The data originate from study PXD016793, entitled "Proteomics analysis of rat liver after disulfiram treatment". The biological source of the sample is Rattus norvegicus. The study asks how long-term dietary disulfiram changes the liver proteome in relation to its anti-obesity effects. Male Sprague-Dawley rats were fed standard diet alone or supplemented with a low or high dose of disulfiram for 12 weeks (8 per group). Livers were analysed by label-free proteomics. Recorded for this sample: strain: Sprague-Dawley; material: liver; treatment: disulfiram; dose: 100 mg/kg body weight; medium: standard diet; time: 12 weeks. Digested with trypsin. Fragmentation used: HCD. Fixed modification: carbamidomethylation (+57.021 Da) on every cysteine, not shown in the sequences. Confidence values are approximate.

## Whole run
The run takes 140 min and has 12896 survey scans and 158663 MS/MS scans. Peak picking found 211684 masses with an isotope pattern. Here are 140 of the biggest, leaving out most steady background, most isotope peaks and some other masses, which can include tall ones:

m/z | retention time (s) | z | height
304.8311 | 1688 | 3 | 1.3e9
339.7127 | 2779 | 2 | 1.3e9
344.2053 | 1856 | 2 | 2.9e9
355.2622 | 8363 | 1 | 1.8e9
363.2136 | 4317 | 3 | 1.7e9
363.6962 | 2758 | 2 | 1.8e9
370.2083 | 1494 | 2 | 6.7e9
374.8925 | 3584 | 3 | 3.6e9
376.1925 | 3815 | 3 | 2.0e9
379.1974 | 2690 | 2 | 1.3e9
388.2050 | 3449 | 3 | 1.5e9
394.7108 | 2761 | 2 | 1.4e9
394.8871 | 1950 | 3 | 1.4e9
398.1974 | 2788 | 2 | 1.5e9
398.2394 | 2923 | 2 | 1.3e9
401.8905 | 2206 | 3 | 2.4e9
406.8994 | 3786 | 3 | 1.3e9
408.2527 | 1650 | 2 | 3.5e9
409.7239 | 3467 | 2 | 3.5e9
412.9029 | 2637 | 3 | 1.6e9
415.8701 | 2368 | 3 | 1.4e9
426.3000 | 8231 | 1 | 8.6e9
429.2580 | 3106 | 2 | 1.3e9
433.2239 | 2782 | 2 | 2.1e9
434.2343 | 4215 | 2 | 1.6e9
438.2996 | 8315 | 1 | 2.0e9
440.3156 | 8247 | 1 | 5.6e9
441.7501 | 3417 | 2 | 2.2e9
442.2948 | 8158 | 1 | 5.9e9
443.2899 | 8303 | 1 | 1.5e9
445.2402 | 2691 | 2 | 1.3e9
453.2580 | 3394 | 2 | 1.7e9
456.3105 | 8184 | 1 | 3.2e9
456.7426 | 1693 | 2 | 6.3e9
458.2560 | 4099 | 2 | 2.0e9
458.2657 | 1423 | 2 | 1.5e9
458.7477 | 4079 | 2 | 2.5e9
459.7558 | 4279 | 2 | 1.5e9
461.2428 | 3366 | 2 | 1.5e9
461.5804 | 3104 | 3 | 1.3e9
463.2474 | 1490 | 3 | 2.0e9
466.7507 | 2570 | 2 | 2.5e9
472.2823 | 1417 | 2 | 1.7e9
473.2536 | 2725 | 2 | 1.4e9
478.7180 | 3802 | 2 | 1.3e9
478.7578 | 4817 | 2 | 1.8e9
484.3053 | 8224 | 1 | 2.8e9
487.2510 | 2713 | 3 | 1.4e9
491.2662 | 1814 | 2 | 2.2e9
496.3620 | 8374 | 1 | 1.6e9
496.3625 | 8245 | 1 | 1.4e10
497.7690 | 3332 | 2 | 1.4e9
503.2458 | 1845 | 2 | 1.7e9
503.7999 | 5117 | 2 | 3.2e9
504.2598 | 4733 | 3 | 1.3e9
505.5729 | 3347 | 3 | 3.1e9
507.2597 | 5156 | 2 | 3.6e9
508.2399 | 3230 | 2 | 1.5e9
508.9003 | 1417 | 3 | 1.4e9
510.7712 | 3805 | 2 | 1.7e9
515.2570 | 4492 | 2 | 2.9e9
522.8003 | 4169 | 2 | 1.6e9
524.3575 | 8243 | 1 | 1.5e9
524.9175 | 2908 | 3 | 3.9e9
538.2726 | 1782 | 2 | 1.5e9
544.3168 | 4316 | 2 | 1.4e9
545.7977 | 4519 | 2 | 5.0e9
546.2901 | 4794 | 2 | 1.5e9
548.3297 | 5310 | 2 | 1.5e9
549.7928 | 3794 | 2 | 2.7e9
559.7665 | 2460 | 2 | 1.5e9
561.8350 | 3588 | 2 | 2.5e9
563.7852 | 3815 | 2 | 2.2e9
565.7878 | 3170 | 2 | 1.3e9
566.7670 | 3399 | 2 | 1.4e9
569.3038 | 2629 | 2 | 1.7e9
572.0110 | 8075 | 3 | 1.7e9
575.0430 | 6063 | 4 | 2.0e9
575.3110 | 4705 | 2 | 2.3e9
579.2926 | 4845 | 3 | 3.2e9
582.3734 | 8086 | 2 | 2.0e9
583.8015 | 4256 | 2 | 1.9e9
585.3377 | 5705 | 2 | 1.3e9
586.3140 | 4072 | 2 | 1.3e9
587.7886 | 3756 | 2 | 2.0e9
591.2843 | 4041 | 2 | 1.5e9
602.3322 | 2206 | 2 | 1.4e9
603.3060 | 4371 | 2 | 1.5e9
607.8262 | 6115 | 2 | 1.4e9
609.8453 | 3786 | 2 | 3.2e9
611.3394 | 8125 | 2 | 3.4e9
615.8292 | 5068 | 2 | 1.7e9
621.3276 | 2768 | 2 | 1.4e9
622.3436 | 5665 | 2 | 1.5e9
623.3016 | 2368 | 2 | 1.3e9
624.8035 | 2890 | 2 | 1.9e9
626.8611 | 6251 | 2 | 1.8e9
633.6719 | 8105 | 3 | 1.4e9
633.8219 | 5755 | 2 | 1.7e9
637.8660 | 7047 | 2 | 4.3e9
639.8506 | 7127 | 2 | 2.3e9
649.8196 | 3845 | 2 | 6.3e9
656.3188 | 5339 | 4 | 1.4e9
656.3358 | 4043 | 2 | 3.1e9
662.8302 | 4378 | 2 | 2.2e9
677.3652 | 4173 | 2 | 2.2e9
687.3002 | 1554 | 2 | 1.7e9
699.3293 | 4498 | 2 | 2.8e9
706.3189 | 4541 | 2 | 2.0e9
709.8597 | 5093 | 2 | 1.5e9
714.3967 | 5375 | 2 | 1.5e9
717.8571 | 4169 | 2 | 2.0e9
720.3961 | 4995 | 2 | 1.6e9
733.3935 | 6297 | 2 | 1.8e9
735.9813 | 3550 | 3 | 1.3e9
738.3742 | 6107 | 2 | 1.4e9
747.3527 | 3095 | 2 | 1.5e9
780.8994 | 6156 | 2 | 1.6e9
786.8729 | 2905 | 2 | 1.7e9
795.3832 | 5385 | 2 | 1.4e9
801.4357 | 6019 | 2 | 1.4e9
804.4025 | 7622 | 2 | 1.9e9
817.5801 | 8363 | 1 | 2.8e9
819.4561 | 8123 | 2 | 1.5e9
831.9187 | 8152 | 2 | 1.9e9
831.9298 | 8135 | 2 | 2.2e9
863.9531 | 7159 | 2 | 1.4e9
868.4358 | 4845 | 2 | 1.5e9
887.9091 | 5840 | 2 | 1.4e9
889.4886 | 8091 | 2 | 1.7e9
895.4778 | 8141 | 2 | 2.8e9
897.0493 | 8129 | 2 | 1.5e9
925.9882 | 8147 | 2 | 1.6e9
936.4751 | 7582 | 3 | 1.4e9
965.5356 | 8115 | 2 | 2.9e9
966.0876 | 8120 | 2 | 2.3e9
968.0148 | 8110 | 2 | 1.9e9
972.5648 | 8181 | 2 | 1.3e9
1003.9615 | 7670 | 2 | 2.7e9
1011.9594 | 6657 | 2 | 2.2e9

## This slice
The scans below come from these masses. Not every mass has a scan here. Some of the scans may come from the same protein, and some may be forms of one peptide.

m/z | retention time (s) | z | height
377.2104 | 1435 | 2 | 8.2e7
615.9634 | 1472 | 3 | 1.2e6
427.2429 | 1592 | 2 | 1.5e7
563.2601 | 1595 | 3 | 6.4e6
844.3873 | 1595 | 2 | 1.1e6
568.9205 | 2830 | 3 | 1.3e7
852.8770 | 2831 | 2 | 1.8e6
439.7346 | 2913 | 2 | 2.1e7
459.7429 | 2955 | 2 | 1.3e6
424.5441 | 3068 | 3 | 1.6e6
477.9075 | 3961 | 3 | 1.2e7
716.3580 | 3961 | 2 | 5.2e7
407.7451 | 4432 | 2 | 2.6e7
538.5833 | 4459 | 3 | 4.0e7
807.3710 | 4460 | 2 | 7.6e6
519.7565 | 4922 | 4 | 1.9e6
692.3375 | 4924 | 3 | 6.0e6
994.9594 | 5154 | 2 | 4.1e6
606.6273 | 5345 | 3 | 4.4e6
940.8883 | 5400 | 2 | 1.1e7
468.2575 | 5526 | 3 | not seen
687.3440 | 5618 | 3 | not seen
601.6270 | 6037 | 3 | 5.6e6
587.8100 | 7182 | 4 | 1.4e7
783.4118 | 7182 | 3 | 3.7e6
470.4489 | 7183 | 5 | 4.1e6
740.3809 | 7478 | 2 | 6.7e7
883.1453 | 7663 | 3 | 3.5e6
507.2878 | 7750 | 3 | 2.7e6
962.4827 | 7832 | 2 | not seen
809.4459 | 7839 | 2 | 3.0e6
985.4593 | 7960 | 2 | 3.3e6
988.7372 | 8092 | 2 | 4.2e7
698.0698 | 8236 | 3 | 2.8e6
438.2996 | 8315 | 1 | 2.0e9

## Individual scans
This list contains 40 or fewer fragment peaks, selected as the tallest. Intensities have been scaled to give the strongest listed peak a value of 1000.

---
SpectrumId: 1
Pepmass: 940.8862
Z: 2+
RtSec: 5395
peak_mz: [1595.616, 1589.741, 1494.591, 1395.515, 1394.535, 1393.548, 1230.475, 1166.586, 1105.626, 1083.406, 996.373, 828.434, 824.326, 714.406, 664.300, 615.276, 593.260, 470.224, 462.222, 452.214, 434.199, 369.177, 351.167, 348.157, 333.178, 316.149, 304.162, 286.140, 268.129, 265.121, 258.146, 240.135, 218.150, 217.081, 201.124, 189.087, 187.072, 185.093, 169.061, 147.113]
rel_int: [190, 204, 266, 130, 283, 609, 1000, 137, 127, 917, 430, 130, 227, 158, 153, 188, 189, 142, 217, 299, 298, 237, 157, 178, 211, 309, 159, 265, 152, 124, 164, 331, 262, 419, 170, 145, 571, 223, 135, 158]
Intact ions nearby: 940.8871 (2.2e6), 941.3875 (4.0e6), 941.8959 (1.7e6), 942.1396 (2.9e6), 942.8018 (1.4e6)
Rank 1: EGVTTYFSGDCAMEDAK (confident)
From: Dipeptidyl peptidase 3 (Dpp3, O55096)
Identified fragments: 147.113 is y1+, 169.061 is b2-H2O+, 187.072 is b2+, 201.124 is y2-NH3+, 218.150 is y2+, 258.146 is a3+, 265.121 is int TY, 268.129 is b3-H2O+, 286.140 is b3+, 316.149 is y3-NH3+, 333.178 is y3+, 369.177 is b4-H2O+, 462.222 is y4+, 470.224 is b5-H2O+, 593.260 is y5+, 664.300 is y6+, 824.326 is y7+, 996.373 is y9+, 1083.406 is y10+, 1230.475 is y11+, 1393.548 is y12+, 1494.591 is y13+, 1595.616 is y14+

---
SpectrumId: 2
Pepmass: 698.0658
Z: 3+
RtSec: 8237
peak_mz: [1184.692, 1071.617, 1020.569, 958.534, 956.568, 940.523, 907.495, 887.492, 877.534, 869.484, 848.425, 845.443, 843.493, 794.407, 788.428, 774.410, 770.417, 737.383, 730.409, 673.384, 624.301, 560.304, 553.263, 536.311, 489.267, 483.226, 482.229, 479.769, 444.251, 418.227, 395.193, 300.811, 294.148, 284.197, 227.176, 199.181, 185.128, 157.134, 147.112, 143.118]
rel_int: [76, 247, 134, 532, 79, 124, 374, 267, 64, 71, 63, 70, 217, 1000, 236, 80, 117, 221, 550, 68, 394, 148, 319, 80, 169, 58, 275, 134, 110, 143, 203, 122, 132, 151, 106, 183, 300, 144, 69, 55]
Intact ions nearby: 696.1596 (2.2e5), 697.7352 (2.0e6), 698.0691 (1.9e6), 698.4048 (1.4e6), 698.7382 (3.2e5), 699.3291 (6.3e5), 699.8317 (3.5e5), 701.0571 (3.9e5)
Rank 1: IAAQGFTVVAILLGLAASTM[+15.9949]K as its M+1 isotope (probable)
From: HIG1 domain family, member 2A (Higd2a, F7FGX2)
Identified fragments: 147.112 is y1+, 157.134 is a2+, 185.128 is b2+, 199.181 is int IL-CO, 227.176 is int IL, 284.197 is int VAI, 294.148 is y2+, 395.193 is y3+, 418.227 is y4-CH4SO+, 482.229 is y4+, 489.267 is y5-CH4SO+, 553.263 is y5+, 560.304 is y6-CH4SO+, 624.301 is y6+, 673.384 is y7-CH4SO+, 730.409 is y8-CH4SO+, 737.383 is y7+, 770.417 is b8-H2O+, 788.428 is b8+, 794.407 is y8+, 843.493 is y9-CH4SO+, 869.484 is b9-H2O+, 887.492 is b9+, 907.495 is y9+, 940.523 is b10-H2O+, 958.534 is b10+, 1020.569 is y10+, 1071.617 is b11+, 1184.692 is b12+

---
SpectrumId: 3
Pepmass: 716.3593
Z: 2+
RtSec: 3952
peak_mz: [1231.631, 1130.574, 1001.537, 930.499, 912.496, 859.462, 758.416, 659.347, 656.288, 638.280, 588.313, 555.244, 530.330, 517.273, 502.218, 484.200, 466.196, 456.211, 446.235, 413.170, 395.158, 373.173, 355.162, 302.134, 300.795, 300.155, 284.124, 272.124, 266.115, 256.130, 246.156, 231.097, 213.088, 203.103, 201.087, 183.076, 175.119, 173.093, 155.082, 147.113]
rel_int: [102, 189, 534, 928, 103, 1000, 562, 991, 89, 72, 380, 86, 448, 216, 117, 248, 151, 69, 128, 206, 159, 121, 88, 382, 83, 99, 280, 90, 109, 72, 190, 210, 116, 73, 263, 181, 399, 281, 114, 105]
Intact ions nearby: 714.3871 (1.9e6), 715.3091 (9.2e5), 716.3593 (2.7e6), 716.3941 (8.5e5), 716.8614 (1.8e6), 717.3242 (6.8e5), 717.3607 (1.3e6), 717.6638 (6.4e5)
Rank 1: EATEAATVAAAAEAR (confident)
From: Synaptic vesicle membrane protein VAT-1 homolog (Vat1, Q3MIE4)
Identified fragments: 173.093 is a2+, 175.119 is y1+, 183.076 is b2-H2O+, 201.087 is b2+, 203.103 is int TE-CO, 213.088 is int TE-H2O, 231.097 is int TE, 246.156 is y2+, 272.124 is int EAA, 284.124 is b3-H2O+, 302.134 is b3+, 373.173 is int ATEA, 413.170 is b4-H2O+, 446.235 is y4+, 484.200 is b5-H2O+, 502.218 is b5+, 517.273 is y5+, 555.244 is b6-H2O+, 588.313 is y6+, 656.288 is b7-H2O+, 659.347 is y7+, 758.416 is y8+, 859.462 is y9+, 912.496 is y10-H2O+, 930.499 is y10+, 1001.537 is y11+, 1130.574 is y12+, 1231.631 is y13+

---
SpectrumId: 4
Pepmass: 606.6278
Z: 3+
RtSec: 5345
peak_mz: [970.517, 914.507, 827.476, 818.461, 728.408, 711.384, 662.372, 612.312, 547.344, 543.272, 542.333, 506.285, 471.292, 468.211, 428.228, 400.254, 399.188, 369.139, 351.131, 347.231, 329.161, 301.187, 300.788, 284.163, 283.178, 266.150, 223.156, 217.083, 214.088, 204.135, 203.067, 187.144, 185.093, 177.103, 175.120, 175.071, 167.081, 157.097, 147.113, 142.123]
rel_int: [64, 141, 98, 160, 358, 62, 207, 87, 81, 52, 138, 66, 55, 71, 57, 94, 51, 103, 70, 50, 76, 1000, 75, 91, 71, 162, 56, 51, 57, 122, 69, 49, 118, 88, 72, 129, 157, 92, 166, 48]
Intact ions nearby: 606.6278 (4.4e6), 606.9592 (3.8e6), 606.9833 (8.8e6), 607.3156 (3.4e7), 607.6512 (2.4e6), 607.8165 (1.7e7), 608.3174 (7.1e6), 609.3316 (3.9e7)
Rank 1: LTFM[+15.9949]EEEDKDLYIR (possible)
From: Dipeptidyl peptidase 3 (Dpp3, O55096), if the peptide is right
Identified fragments: 175.120 is y1+, 187.144 is a2+
Another precursor seems to contribute: DSPSVWAAVPGK [z=2] - 147.113 is y1+, 203.067 is b2+, 204.135 is y2+, 301.187 is y3+, 400.254 is y4+, 471.292 is y5+, 542.333 is y6+, 728.408 is y7+, 827.476 is y8+, 914.507 is y9+

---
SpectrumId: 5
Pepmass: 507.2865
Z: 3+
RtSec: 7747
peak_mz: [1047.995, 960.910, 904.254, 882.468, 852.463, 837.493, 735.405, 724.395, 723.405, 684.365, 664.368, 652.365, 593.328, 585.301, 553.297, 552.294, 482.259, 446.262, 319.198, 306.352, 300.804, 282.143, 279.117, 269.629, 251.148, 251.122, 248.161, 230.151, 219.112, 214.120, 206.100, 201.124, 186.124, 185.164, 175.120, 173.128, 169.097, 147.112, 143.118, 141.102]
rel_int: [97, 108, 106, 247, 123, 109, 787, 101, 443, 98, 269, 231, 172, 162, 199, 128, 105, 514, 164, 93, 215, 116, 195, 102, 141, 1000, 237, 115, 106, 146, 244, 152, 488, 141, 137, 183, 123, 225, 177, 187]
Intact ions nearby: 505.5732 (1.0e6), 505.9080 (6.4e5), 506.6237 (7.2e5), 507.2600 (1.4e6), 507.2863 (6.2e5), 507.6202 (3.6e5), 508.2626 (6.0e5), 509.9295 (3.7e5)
Rank 1: NVSLGNVLAVAYATK (confident)
From: Dipeptidyl peptidase 3 (Dpp3, O55096)
Identified fragments: 147.112 is y1+, 186.124 is a2+, 214.120 is b2+, 230.151 is y2-H2O+, 248.161 is y2+, 319.198 is y3+, 482.259 is y4+, 553.297 is y5+, 585.301 is b6+, 652.365 is y6+, 684.365 is b7+, 723.405 is y7+
Another precursor seems to contribute: MFAAFPTTK [z=2] - 279.117 is b2+, 446.262 is y4+, 593.328 is y5+, 664.368 is y6+, 735.405 is y7+, 882.468 is y8+

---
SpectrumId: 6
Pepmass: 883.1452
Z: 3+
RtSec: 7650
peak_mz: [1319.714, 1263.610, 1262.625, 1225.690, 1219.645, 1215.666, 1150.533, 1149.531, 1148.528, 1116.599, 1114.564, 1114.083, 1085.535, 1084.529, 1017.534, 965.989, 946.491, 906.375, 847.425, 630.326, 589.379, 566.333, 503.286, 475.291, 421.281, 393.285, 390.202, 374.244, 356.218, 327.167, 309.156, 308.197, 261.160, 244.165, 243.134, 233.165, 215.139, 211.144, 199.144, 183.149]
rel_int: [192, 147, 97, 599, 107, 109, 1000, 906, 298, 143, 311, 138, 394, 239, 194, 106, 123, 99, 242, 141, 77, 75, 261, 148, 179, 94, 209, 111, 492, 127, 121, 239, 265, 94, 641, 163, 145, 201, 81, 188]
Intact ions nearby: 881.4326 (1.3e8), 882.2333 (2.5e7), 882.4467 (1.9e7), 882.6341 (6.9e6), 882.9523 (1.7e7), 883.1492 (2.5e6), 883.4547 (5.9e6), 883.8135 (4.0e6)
Rank 1: LPPLPVTPGM[+15.9949]EGAGVVVAVGEGVSDRK (probable)
From: Synaptic vesicle membrane protein VAT-1 homolog (Vat1, Q3MIE4)
Identified fragments: 183.149 is a2+, 211.144 is b2+, 308.197 is b3+, 393.285 is a4+, 421.281 is b4+, 847.425 is y8+, 946.491 is y9+, 1017.534 is y10+, 1114.083 is y23++, 1116.599 is y11+, 1215.666 is y12+

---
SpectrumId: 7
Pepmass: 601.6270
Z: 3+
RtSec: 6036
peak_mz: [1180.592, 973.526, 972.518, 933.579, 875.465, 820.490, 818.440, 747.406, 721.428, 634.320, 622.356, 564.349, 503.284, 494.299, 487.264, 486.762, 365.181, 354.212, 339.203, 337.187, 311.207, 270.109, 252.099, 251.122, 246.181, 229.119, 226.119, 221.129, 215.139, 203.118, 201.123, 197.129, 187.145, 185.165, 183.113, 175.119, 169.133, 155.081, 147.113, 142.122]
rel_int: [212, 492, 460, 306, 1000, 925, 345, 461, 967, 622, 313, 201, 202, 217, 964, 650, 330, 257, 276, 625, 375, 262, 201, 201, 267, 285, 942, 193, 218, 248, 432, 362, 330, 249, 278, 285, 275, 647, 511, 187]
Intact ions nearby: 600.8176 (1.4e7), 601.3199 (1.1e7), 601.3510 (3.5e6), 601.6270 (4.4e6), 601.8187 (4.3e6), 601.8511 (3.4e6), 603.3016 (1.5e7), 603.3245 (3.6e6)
Rank 1: LTFMEEEDKDLYIR as its M+1 isotope (likely)
From: Dipeptidyl peptidase 3 (Dpp3, O55096), if the peptide is right
Identified fragments: 175.119 is y1+, 187.145 is a2+, 197.129 is b2-H2O+, 215.139 is b2+, 564.349 is y4+, 1180.592 is y9+

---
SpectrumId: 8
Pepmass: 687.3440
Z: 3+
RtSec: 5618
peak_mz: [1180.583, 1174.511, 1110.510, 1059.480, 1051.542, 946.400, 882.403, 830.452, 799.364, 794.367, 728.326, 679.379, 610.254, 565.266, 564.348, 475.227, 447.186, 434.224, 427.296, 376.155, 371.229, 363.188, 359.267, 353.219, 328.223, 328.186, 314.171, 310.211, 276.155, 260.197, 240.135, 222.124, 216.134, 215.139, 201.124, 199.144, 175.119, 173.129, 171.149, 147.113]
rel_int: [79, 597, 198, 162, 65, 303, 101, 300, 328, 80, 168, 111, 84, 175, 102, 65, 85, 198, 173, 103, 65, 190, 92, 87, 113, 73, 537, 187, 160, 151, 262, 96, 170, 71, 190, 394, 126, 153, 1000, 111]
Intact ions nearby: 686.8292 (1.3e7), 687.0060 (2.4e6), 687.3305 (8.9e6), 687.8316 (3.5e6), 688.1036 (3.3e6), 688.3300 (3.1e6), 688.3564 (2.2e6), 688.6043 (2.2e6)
Rank 1: EKLTFMEEEDKDLYIR as its M+1 isotope (probable)
From: Dipeptidyl peptidase 3 (Dpp3, O55096)
Identified fragments: 175.119 is y1+, 240.135 is b2-H2O+, 353.219 is b3-H2O+, 371.229 is b3+, 564.348 is y4+, 679.379 is y5+, 794.367 is y12++, 1051.542 is y8+, 1180.583 is y9+

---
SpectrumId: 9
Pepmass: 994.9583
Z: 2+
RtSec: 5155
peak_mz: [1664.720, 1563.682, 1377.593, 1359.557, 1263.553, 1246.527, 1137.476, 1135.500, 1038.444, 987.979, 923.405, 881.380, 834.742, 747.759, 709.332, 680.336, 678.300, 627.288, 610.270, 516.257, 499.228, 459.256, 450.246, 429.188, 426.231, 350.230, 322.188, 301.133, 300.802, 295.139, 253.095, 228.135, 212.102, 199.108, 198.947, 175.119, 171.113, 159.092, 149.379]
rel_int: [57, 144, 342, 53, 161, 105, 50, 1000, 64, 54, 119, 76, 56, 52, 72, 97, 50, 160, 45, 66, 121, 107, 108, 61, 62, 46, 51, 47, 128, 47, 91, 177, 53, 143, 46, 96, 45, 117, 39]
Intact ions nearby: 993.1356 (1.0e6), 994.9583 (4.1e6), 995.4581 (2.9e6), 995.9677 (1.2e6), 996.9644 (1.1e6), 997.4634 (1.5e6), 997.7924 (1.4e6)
Rank 1: LNPTWNQPDQDTEAGFR (confident)
From: MYG1 exonuclease (Myg1, Q641W2)
Identified fragments: 159.092 is imm. W, 171.113 is int PT-CO, 175.119 is y1+, 199.108 is int PT, 212.102 is int NP, 228.135 is b2+, 322.188 is y2+, 426.231 is b4+, 429.188 is int WNQ, 450.246 is y4+, 499.228 is int NPTW, 627.288 is int PTWNQ, 680.336 is y6+, 709.332 is b6-NH3+, 881.380 is y15++, 923.405 is y8+, 1038.444 is y9+, 1135.500 is y10+, 1246.527 is y11-NH3+, 1263.553 is y11+, 1377.593 is y12+, 1563.682 is y13+, 1664.720 is y14+

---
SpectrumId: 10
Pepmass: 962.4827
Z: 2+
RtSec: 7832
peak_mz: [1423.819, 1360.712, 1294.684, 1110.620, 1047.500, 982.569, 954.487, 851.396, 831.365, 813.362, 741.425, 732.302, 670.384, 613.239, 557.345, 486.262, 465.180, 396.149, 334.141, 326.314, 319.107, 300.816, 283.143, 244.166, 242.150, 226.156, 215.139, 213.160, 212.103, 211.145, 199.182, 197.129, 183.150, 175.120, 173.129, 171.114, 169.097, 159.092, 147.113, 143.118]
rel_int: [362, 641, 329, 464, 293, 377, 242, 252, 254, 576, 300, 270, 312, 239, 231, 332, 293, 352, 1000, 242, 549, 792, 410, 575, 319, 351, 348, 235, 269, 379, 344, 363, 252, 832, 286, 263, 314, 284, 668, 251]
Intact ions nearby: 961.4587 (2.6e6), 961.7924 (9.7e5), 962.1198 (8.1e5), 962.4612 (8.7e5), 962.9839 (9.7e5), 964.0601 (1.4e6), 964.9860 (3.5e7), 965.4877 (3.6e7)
Rank 1: FGEMVSYQQLAALAGNPK (confident)
From: Methylated-DNA--protein-cysteine methyltransferase (Mgmt, P24528)
Identified fragments: 147.113 is y1+, 226.156 is y2-H2O+, 242.150 is int LAG, 244.166 is y2+, 334.141 is b3+, 465.180 is b4+, 486.262 is y5+, 670.384 is y7+, 741.425 is y8+, 982.569 is y10+, 1110.620 is y11+, 1360.712 is y13+

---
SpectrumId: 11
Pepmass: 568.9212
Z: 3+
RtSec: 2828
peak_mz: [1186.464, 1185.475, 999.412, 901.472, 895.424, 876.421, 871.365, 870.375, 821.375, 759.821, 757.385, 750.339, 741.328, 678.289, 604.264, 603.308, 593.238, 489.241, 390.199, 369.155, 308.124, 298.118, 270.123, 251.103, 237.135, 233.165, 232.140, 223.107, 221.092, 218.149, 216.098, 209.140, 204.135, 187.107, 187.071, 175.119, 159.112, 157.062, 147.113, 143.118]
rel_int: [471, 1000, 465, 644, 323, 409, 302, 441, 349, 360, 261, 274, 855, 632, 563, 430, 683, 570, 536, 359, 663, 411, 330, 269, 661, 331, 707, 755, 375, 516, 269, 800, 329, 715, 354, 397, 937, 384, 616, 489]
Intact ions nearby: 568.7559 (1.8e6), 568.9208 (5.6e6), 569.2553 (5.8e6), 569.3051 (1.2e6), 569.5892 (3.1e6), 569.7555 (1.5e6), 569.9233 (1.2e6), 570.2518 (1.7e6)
Rank 1: VSYGIGEEEHDQEGR (confident)
From: DNA repair nuclease/redox regulator APEX1 (Apex1, P43138)
Identified fragments: 159.112 is a2+, 175.119 is y1+, 187.071 is int GE, 187.107 is b2+, 221.092 is int YG, 223.107 is int SY-CO, 232.140 is y2+, 251.103 is int SY, 308.124 is int SYG, 489.241 is y4+, 593.238 is y10++, 604.264 is y5+, 678.289 is y12++, 741.328 is y6+, 759.821 is y13++, 870.375 is y7+, 999.412 is y8+, 1185.475 is y10+

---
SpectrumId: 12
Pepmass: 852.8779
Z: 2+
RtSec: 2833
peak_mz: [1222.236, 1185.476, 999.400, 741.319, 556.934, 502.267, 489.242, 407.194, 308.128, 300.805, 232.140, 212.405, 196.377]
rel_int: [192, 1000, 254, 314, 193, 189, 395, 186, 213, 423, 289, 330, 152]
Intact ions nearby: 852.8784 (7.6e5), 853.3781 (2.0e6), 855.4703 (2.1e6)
Same neutral mass as scan 11, at another charge and at about the same time. The peaks in common include that scan's y2+, y4+, y6+, y8+ and y10+.
Rank 1: VSYGIGEEEHDQEGR (probable)
From: DNA repair nuclease/redox regulator APEX1 (Apex1, P43138)
Identified fragments: 232.140 is y2+, 407.194 is b4+, 489.242 is y4+, 502.267 is b5-H2O+, 741.319 is y6+, 999.400 is y8+, 1185.476 is y10+

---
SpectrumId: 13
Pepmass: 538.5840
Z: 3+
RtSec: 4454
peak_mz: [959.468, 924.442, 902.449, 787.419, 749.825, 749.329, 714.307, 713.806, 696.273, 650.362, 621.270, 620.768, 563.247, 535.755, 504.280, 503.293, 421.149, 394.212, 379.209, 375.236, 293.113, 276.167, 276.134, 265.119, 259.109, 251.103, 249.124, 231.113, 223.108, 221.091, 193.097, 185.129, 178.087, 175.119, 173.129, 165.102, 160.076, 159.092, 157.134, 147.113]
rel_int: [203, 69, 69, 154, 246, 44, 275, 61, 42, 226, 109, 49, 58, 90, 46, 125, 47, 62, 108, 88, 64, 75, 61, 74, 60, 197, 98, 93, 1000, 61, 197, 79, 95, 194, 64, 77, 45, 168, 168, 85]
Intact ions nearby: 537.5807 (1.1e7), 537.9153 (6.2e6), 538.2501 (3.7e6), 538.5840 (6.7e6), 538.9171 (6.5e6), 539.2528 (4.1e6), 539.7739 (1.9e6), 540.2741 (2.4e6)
Rank 1: SYEFQGN[+0.9840]HFQVTR (confident)
From: Dipeptidyl peptidase 3 (Dpp3, O55096)
Identified fragments: 175.119 is y1+, 223.108 is a2+, 251.103 is b2+, 265.119 is int YE-CO, 276.134 is int FQ, 276.167 is y2+, 293.113 is int YE, 375.236 is y3+, 394.212 is y6++, 503.293 is y4+, 535.755 is y9-NH3++, 650.362 is y5+, 787.419 is y6+, 902.449 is y7+, 959.468 is y8+

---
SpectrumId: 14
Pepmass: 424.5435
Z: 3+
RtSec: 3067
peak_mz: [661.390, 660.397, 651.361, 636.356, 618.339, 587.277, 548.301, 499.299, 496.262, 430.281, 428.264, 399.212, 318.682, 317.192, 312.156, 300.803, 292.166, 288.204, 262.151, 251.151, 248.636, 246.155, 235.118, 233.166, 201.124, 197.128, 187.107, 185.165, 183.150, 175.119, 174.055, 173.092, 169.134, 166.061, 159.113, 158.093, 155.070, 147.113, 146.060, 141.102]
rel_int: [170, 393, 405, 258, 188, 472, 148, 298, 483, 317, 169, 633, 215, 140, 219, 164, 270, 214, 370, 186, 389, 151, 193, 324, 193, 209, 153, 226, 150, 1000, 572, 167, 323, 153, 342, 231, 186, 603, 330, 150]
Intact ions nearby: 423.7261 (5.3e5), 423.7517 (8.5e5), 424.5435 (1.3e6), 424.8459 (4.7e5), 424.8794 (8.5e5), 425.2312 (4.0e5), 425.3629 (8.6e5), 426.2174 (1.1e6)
Rank 1: [+42.0106]-MYKPVDPHSR (probable)
From: Double-stranded RNA-binding protein Staufen homolog 1 (Stau1, Q66HP4)
Identified fragments: 158.093 is y1-NH3+, 174.055 is b1+, 175.119 is y1+, 248.636 is y4++, 262.151 is y2+, 312.156 is int PVD, 399.212 is y3+, 496.262 is y4+

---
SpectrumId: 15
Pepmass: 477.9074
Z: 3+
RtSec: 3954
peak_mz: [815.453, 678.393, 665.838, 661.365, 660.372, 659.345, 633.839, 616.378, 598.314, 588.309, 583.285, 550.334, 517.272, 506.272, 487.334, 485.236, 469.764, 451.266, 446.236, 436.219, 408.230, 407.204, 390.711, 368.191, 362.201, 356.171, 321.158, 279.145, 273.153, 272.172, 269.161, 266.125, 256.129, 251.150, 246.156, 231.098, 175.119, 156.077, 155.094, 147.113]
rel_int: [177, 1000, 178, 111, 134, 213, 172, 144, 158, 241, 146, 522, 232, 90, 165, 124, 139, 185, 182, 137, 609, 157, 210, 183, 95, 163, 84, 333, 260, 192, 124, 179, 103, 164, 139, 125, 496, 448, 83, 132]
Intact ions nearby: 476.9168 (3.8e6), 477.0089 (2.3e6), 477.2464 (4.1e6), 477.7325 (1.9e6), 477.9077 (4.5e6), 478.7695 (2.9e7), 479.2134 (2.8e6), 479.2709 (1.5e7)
The same neutral mass as scan 3, at another charge and at about the same time. Recurring here: scan 3's y1+, y2+, y4+, y5+, y6+ and y7+.
Rank 1: EATEAATVAAAAEAR (probable)
From: Synaptic vesicle membrane protein VAT-1 homolog (Vat1, Q3MIE4)
Identified fragments: 175.119 is y1+, 246.156 is y2+, 446.236 is y4+, 517.272 is y5+, 588.309 is y6+, 659.345 is y7+

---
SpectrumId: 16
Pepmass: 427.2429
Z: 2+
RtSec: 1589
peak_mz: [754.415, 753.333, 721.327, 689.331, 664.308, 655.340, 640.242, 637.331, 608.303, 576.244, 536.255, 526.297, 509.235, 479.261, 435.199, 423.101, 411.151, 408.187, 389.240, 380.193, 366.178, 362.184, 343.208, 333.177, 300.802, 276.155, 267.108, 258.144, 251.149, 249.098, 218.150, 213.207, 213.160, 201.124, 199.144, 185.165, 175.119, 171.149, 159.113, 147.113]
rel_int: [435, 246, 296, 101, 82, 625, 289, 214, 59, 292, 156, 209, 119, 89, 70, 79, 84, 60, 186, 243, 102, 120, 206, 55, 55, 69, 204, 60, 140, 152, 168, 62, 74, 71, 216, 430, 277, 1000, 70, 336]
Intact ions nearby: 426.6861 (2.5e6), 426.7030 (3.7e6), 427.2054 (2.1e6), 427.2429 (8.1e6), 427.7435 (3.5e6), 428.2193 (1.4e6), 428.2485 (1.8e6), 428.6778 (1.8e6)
Rank 1: VVEHLEK (confident)
From: Dipeptidyl peptidase 3 (Dpp3, O55096)
Identified fragments: 147.113 is y1+, 171.149 is a2+, 199.144 is b2+, 249.098 is int EH-H2O, 251.149 is int HL, 258.144 is y2-H2O+, 267.108 is int EH, 276.155 is y2+, 362.184 is int EHL-H2O, 366.178 is int VEH, 380.193 is int EHL, 389.240 is y3+, 479.261 is int VEHL, 509.235 is int EHLE, 526.297 is y4+, 637.331 is y5-H2O+, 655.340 is y5+, 754.415 is y6+

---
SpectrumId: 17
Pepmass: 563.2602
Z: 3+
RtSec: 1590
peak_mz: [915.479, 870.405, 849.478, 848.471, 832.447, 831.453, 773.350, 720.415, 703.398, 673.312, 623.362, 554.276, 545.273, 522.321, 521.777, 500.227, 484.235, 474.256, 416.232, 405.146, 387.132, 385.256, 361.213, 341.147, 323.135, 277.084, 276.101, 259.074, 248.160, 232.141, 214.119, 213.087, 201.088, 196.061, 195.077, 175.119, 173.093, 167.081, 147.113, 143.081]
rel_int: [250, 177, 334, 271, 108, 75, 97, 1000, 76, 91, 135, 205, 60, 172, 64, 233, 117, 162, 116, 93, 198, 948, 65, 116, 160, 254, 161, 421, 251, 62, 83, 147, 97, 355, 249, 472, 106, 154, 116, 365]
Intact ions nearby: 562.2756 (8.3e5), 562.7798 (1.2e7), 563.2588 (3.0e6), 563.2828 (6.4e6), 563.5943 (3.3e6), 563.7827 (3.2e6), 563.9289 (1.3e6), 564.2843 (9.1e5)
Rank 1: AAAEDGEEPKSEPETK (probable)
From: DNA repair nuclease/redox regulator APEX1 (Apex1, P43138)
Identified fragments: 143.081 is b2+, 147.113 is y1+, 214.119 is b3+, 248.160 is y2+, 474.256 is y4+, 673.312 is y12++, 773.350 is y14++, 915.479 is y8+

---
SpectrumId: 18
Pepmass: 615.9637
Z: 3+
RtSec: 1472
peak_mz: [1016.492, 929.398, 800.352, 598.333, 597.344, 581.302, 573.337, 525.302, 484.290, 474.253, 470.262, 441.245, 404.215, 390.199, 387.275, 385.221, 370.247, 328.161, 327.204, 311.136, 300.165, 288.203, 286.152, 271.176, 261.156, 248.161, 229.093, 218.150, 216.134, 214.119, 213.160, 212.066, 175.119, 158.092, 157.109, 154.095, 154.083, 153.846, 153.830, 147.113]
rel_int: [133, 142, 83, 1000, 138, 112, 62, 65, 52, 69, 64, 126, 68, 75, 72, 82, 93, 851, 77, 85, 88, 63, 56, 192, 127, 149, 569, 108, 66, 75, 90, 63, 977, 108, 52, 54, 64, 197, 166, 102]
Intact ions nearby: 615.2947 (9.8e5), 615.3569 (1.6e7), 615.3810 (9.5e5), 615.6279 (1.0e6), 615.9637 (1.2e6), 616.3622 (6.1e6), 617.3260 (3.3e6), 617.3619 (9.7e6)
Rank 1: not identified

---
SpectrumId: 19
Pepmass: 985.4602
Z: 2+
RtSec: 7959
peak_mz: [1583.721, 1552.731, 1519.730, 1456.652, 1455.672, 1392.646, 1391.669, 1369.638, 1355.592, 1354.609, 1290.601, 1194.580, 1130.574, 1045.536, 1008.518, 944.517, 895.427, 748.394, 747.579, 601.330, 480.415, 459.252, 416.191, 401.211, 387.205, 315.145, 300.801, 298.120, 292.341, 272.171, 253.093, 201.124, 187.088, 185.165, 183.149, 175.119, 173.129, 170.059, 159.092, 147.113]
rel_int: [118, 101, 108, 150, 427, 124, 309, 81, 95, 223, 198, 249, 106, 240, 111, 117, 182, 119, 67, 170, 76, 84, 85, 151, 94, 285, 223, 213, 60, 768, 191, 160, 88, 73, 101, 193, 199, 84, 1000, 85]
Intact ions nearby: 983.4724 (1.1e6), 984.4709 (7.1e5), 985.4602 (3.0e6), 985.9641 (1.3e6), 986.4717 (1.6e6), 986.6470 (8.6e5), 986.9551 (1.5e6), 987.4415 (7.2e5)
Rank 1: SLWQTCGELM[+15.9949]FSLEPR (confident)
From: Dipeptidyl peptidase 3 (Dpp3, O55096)
Identified fragments: 159.092 is imm. W, 173.129 is a2+, 175.119 is y1+, 201.124 is b2+, 272.171 is y2+, 315.145 is int WQ, 387.205 is b3+, 401.211 is y3+, 416.191 is int WQT, 601.330 is y5+, 748.394 is y6+, 895.427 is y7+, 944.517 is y8-CH4SO+, 1008.518 is y8+, 1194.580 is y10+, 1354.609 is y11+, 1391.669 is y12-CH4SO+, 1455.672 is y12+, 1519.730 is y13-CH4SO+, 1583.721 is y13+

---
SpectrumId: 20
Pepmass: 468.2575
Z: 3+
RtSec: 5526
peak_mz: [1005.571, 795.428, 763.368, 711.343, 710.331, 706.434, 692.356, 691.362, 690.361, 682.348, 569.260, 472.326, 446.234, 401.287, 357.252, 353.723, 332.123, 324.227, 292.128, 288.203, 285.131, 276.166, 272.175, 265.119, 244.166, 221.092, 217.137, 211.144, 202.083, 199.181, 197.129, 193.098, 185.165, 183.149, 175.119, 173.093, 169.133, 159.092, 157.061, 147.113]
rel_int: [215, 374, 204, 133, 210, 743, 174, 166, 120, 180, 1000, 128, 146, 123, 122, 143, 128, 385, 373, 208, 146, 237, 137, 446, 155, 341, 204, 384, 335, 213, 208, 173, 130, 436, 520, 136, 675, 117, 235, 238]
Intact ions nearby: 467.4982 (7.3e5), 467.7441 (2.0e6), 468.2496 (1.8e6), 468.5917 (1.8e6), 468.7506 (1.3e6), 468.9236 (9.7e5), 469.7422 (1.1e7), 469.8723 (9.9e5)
Rank 1: SNPVPILIPCHR (confident)
From: Methylated-DNA--protein-cysteine methyltransferase (Mgmt, P24528)
Identified fragments: 175.119 is y1+, 202.083 is b2+, 285.131 is y4++, 324.227 is int PIL, 569.260 is y4+, 682.348 is y5+, 795.428 is y6+, 1005.571 is y8+

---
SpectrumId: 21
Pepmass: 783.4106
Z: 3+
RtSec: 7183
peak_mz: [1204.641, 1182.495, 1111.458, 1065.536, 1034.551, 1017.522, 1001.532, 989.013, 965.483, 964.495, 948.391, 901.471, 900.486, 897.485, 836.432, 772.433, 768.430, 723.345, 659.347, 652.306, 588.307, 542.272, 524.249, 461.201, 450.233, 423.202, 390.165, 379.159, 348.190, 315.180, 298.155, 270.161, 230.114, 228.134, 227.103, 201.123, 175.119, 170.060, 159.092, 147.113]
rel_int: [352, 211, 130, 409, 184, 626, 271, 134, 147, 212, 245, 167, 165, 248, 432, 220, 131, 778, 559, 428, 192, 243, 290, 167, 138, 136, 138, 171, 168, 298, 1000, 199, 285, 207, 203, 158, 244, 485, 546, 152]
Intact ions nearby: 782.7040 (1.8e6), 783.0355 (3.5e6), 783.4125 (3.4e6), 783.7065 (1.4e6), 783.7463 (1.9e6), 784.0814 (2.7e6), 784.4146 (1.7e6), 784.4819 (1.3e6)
Rank 1: WKGPSFDVQVGLHELLGHGSGK (probable)
From: Dipeptidyl peptidase 3 (Dpp3, O55096)
Identified fragments: 147.113 is y1+, 159.092 is imm. W, 298.155 is b2-NH3+, 315.180 is b2+, 348.190 is y4+, 524.249 is y6-H2O+, 542.272 is y6+, 768.430 is y8+, 897.485 is y9+, 989.013 is y19++, 1017.522 is y20++, 1034.551 is y10+, 1204.641 is y12+
Another precursor seems to contribute: ASYGVEDPEYAVTQLAQTTM[+15.9949]R [z=3] - 175.119 is y1+, 379.159 is b4+, 423.202 is y3+, 652.306 is y5+, 723.345 is y6+, 836.432 is y7+, 948.391 is b9+, 1065.536 is y9+, 1111.458 is b10+, 1182.495 is b11+

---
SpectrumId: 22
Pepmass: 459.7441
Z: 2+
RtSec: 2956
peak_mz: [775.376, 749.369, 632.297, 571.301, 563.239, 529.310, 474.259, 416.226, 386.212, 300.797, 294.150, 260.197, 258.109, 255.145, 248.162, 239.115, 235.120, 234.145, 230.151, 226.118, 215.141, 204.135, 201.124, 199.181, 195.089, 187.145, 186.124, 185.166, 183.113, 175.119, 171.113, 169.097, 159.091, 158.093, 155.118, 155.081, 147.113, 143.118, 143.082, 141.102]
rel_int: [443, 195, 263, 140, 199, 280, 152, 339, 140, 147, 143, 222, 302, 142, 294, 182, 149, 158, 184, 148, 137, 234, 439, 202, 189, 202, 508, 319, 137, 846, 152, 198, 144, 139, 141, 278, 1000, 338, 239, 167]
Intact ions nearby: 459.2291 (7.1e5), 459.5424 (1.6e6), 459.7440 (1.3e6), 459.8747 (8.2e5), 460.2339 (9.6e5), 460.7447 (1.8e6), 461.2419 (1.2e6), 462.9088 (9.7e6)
Rank 1: unknown

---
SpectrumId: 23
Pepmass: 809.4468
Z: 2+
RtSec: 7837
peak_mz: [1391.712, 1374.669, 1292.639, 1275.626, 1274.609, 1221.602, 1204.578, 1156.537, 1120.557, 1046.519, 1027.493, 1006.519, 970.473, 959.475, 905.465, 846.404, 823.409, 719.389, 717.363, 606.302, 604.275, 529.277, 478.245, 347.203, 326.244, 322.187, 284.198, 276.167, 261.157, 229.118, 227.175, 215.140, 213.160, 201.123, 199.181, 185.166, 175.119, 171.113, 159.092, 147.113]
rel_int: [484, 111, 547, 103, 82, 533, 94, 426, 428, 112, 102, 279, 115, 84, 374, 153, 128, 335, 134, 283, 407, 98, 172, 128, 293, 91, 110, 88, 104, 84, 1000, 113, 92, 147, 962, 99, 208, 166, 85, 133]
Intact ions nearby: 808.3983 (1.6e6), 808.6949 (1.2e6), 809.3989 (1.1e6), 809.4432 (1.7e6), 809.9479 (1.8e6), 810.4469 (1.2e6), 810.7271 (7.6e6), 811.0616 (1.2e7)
Rank 1: LIVATNTWLQMATR (confident)
From: Apolipoprotein B-100 (Apob, F1M6Z1)
Identified fragments: 159.092 is imm. W, 171.113 is int VA, 175.119 is y1+, 185.166 is int IV-CO, 199.181 is a2+, 213.160 is int IV, 227.175 is b2+, 276.167 is y2+, 284.198 is int IVA, 326.244 is b3+, 347.203 is y3+, 478.245 is y4+, 529.277 is int TWLQ, 606.302 is y5+, 719.389 is y6+, 905.465 is y7+, 1006.519 is y8+, 1120.557 is y9+, 1204.578 is y10-NH3+, 1221.602 is y10+, 1275.626 is y11-NH3+, 1292.639 is y11+, 1391.712 is y12+

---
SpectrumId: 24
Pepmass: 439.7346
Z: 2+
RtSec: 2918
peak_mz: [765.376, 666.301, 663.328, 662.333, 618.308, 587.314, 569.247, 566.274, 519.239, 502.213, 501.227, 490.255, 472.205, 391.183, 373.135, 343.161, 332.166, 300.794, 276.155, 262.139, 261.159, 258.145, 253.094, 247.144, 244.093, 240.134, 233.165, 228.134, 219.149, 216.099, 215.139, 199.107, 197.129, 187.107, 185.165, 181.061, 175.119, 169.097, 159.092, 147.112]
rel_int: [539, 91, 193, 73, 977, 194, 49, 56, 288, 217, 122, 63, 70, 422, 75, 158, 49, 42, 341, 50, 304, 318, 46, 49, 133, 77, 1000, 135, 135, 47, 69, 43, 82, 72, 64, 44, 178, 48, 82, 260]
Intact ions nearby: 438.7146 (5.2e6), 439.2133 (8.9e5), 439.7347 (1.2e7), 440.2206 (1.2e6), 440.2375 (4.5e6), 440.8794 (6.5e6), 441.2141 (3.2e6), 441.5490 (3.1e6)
Rank 1: LFVQDEK (probable)
From: Dipeptidyl peptidase 3 (Dpp3, O55096)
Identified fragments: 147.112 is y1+, 216.099 is int QD-CO, 219.149 is int FV-CO, 228.134 is int VQ, 233.165 is a2+, 244.093 is int QD, 247.144 is int FV, 258.145 is y2-H2O+, 261.159 is b2+, 276.155 is y2+, 343.161 is int VQD, 373.135 is int QDE, 391.183 is y3+, 472.205 is int VQDE, 501.227 is y4-H2O+, 502.213 is y4-NH3+, 519.239 is y4+, 618.308 is y5+, 765.376 is y6+

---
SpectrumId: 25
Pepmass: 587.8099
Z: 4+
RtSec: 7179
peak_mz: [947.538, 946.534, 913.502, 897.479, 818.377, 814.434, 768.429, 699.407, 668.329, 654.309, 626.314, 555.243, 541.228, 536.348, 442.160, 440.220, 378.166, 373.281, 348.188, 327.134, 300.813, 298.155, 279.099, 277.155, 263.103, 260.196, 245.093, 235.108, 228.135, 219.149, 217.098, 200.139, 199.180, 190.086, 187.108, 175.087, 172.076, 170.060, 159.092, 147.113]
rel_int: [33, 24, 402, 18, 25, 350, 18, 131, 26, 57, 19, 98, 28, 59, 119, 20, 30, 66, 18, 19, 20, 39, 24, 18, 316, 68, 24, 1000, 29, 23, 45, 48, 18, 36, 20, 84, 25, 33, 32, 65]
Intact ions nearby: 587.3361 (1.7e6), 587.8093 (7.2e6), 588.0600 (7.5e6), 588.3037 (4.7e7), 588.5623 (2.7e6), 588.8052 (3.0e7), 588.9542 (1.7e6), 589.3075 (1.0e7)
Same neutral mass as scan 21, at another charge and at about the same time. Recurring here: scan 21's y1+, y4+, y8+ and y9+.
Rank 1: WKGPSFDVQVGLHELLGHGSGK (possible)
From: Dipeptidyl peptidase 3 (Dpp3, O55096), if the peptide is right
Identified fragments: 147.113 is y1+, 159.092 is imm. W, 187.108 is y2-NH3+, 298.155 is b2-NH3+, 348.188 is y4+, 768.429 is y8+, 814.434 is y16-H2O++, 818.377 is b7+, 897.479 is y9+

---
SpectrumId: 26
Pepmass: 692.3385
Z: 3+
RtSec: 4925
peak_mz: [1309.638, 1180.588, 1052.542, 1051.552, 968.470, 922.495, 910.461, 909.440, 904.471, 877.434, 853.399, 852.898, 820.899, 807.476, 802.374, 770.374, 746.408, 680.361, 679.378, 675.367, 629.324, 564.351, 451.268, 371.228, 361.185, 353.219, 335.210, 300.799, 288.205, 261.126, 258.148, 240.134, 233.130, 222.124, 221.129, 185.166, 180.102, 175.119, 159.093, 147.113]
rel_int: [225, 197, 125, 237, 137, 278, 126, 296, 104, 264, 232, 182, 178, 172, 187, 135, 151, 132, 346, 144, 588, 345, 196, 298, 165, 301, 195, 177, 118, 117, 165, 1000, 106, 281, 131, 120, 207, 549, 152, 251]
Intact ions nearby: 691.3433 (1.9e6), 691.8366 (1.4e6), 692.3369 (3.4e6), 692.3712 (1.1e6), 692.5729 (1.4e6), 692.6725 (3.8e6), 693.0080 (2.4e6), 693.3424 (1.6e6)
Rank 1: EKLTFM[+15.9949]EEEDKDLYIR (confident)
From: Dipeptidyl peptidase 3 (Dpp3, O55096)
Identified fragments: 175.119 is y1+, 240.134 is b2-H2O+, 258.148 is b2+, 288.205 is y2+, 353.219 is b3-H2O+, 371.228 is b3+, 451.268 is y3+, 564.351 is y4+, 679.378 is y5+, 770.374 is y12-CH4SO++, 802.374 is y12++, 807.476 is y6+, 820.899 is y13-CH4SO++, 852.898 is y13++, 853.399 is y13++ iso1, 877.434 is y14-CH4SO++, 904.471 is y7-H2O+, 909.440 is y14++, 922.495 is y7+, 1051.552 is y8+, 1180.588 is y9+, 1309.638 is y10+

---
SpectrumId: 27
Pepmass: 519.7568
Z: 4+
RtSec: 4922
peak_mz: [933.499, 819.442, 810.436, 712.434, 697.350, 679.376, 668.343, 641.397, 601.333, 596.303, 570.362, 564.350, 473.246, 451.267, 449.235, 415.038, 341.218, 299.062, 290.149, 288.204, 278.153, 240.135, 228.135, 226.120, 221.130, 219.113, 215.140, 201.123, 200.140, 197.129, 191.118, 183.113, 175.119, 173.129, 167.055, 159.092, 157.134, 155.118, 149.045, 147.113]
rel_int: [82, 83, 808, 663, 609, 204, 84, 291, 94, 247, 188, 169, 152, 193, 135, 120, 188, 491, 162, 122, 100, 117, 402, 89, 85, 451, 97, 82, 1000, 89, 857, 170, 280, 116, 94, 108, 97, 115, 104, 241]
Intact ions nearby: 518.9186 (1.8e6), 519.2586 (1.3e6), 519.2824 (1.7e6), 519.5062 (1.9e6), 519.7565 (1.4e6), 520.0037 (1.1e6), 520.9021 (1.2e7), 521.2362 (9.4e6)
Rank 1: EKLTFM[+15.9949]EEEDKDLYIR as its M+1 isotope (probable)
From: Dipeptidyl peptidase 3 (Dpp3, O55096)
Identified fragments: 175.119 is y1+, 240.135 is b2-H2O+, 288.204 is y2+, 451.267 is y3+, 564.350 is y4+, 601.333 is b5-H2O+, 679.376 is y5+

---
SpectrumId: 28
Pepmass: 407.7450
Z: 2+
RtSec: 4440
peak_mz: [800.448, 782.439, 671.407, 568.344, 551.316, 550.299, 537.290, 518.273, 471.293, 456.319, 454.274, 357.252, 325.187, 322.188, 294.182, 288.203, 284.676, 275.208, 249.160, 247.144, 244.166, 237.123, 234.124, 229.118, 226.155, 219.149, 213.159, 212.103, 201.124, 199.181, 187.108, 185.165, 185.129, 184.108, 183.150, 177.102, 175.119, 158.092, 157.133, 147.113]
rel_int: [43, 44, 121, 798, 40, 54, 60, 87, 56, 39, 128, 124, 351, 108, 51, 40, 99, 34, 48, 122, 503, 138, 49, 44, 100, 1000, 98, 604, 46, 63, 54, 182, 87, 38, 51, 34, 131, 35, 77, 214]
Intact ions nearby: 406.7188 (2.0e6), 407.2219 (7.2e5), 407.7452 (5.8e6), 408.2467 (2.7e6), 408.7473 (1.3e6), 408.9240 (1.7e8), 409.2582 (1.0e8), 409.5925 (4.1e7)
Rank 1: FVPNLPK (confident)
From: Dipeptidyl peptidase 3 (Dpp3, O55096)
Identified fragments: 147.113 is y1+, 184.108 is int PN-CO, 212.103 is int PN, 219.149 is a2+, 226.155 is y2-H2O+, 244.166 is y2+, 247.144 is b2+, 284.676 is y5++, 325.187 is int PNL, 357.252 is y3+, 471.293 is y4+, 551.316 is y5-NH3+, 568.344 is y5+

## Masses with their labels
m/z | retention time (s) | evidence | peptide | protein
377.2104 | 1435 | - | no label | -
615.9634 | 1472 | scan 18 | no label | -
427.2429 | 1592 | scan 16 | VVEHLEK | Dpp3
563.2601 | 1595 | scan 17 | AAAEDGEEPKSEPETK | Apex1
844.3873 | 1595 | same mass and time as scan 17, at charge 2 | AAAEDGEEPKSEPETK | Apex1
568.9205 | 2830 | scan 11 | VSYGIGEEEHDQEGR | Apex1
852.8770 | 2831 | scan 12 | VSYGIGEEEHDQEGR | Apex1
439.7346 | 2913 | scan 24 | LFVQDEK | Dpp3
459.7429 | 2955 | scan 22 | no label | -
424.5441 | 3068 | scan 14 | [+42.0106]-MYKPVDPHSR | Stau1
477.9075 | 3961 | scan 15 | EATEAATVAAAAEAR | Vat1
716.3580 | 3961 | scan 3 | EATEAATVAAAAEAR | Vat1
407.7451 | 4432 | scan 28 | FVPNLPK | Dpp3
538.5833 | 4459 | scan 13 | SYEFQGN[+0.9840]HFQVTR | Dpp3
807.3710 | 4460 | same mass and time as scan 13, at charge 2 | SYEFQGN[+0.9840]HFQVTR | Dpp3
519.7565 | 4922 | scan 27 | EKLTFM[+15.9949]EEEDKDLYIR as its M+1 isotope | Dpp3
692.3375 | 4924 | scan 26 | EKLTFM[+15.9949]EEEDKDLYIR | Dpp3
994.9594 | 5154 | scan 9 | LNPTWNQPDQDTEAGFR | Myg1
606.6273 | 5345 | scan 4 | LTFM[+15.9949]EEEDKDLYIR (uncertain) | Dpp3, if the peptide is right
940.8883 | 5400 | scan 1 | EGVTTYFSGDCAMEDAK | Dpp3
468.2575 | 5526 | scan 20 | SNPVPILIPCHR | Mgmt
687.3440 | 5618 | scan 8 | EKLTFMEEEDKDLYIR as its M+1 isotope | Dpp3
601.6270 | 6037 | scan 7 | LTFMEEEDKDLYIR as its M+1 isotope (uncertain) | Dpp3, if the peptide is right
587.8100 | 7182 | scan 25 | WKGPSFDVQVGLHELLGHGSGK (uncertain) | Dpp3, if the peptide is right
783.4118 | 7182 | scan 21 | WKGPSFDVQVGLHELLGHGSGK | Dpp3
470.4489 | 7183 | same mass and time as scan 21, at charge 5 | WKGPSFDVQVGLHELLGHGSGK | Dpp3
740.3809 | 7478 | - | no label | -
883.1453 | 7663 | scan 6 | LPPLPVTPGM[+15.9949]EGAGVVVAVGEGVSDRK | Vat1
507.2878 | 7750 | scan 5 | NVSLGNVLAVAYATK | Dpp3
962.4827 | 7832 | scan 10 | FGEMVSYQQLAALAGNPK | Mgmt
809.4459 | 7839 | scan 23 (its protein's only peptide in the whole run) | LIVATNTWLQMATR | Apob (rests on one peptide)
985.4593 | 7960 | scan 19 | SLWQTCGELM[+15.9949]FSLEPR | Dpp3
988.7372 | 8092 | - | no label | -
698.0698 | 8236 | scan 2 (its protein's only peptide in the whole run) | IAAQGFTVVAILLGLAASTM[+15.9949]K as its M+1 isotope | Higd2a (rests on one peptide)
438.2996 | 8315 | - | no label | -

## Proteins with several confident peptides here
- Scans 1, 5, 8, 13, 16, 19, 21, 24, 26, 27 and 28: 9 peptides of Dipeptidyl peptidase 3 (Dpp3, O55096). These scans cover residues 114-120, 142-157, 166-182, 236-248, 258-264, 406-420 and 422-466 of its 738 residues. Scans 4, 7 and 25 may belong here too.
- Scans 3, 6 and 15: 2 peptides of Synaptic vesicle membrane protein VAT-1 homolog (Vat1, Q3MIE4). These scans cover residues 6-20 and 114-140 of its 404 residues.
- Scans 10 and 20: 2 peptides of Methylated-DNA--protein-cysteine methyltransferase (Mgmt, P24528). These scans cover residues 112-129 and 140-151 of its 209 residues.
- Scans 11, 12 and 17: 2 peptides of DNA repair nuclease/redox regulator APEX1 (Apex1, P43138). These scans cover residues 8-23 and 141-155 of its 317 residues.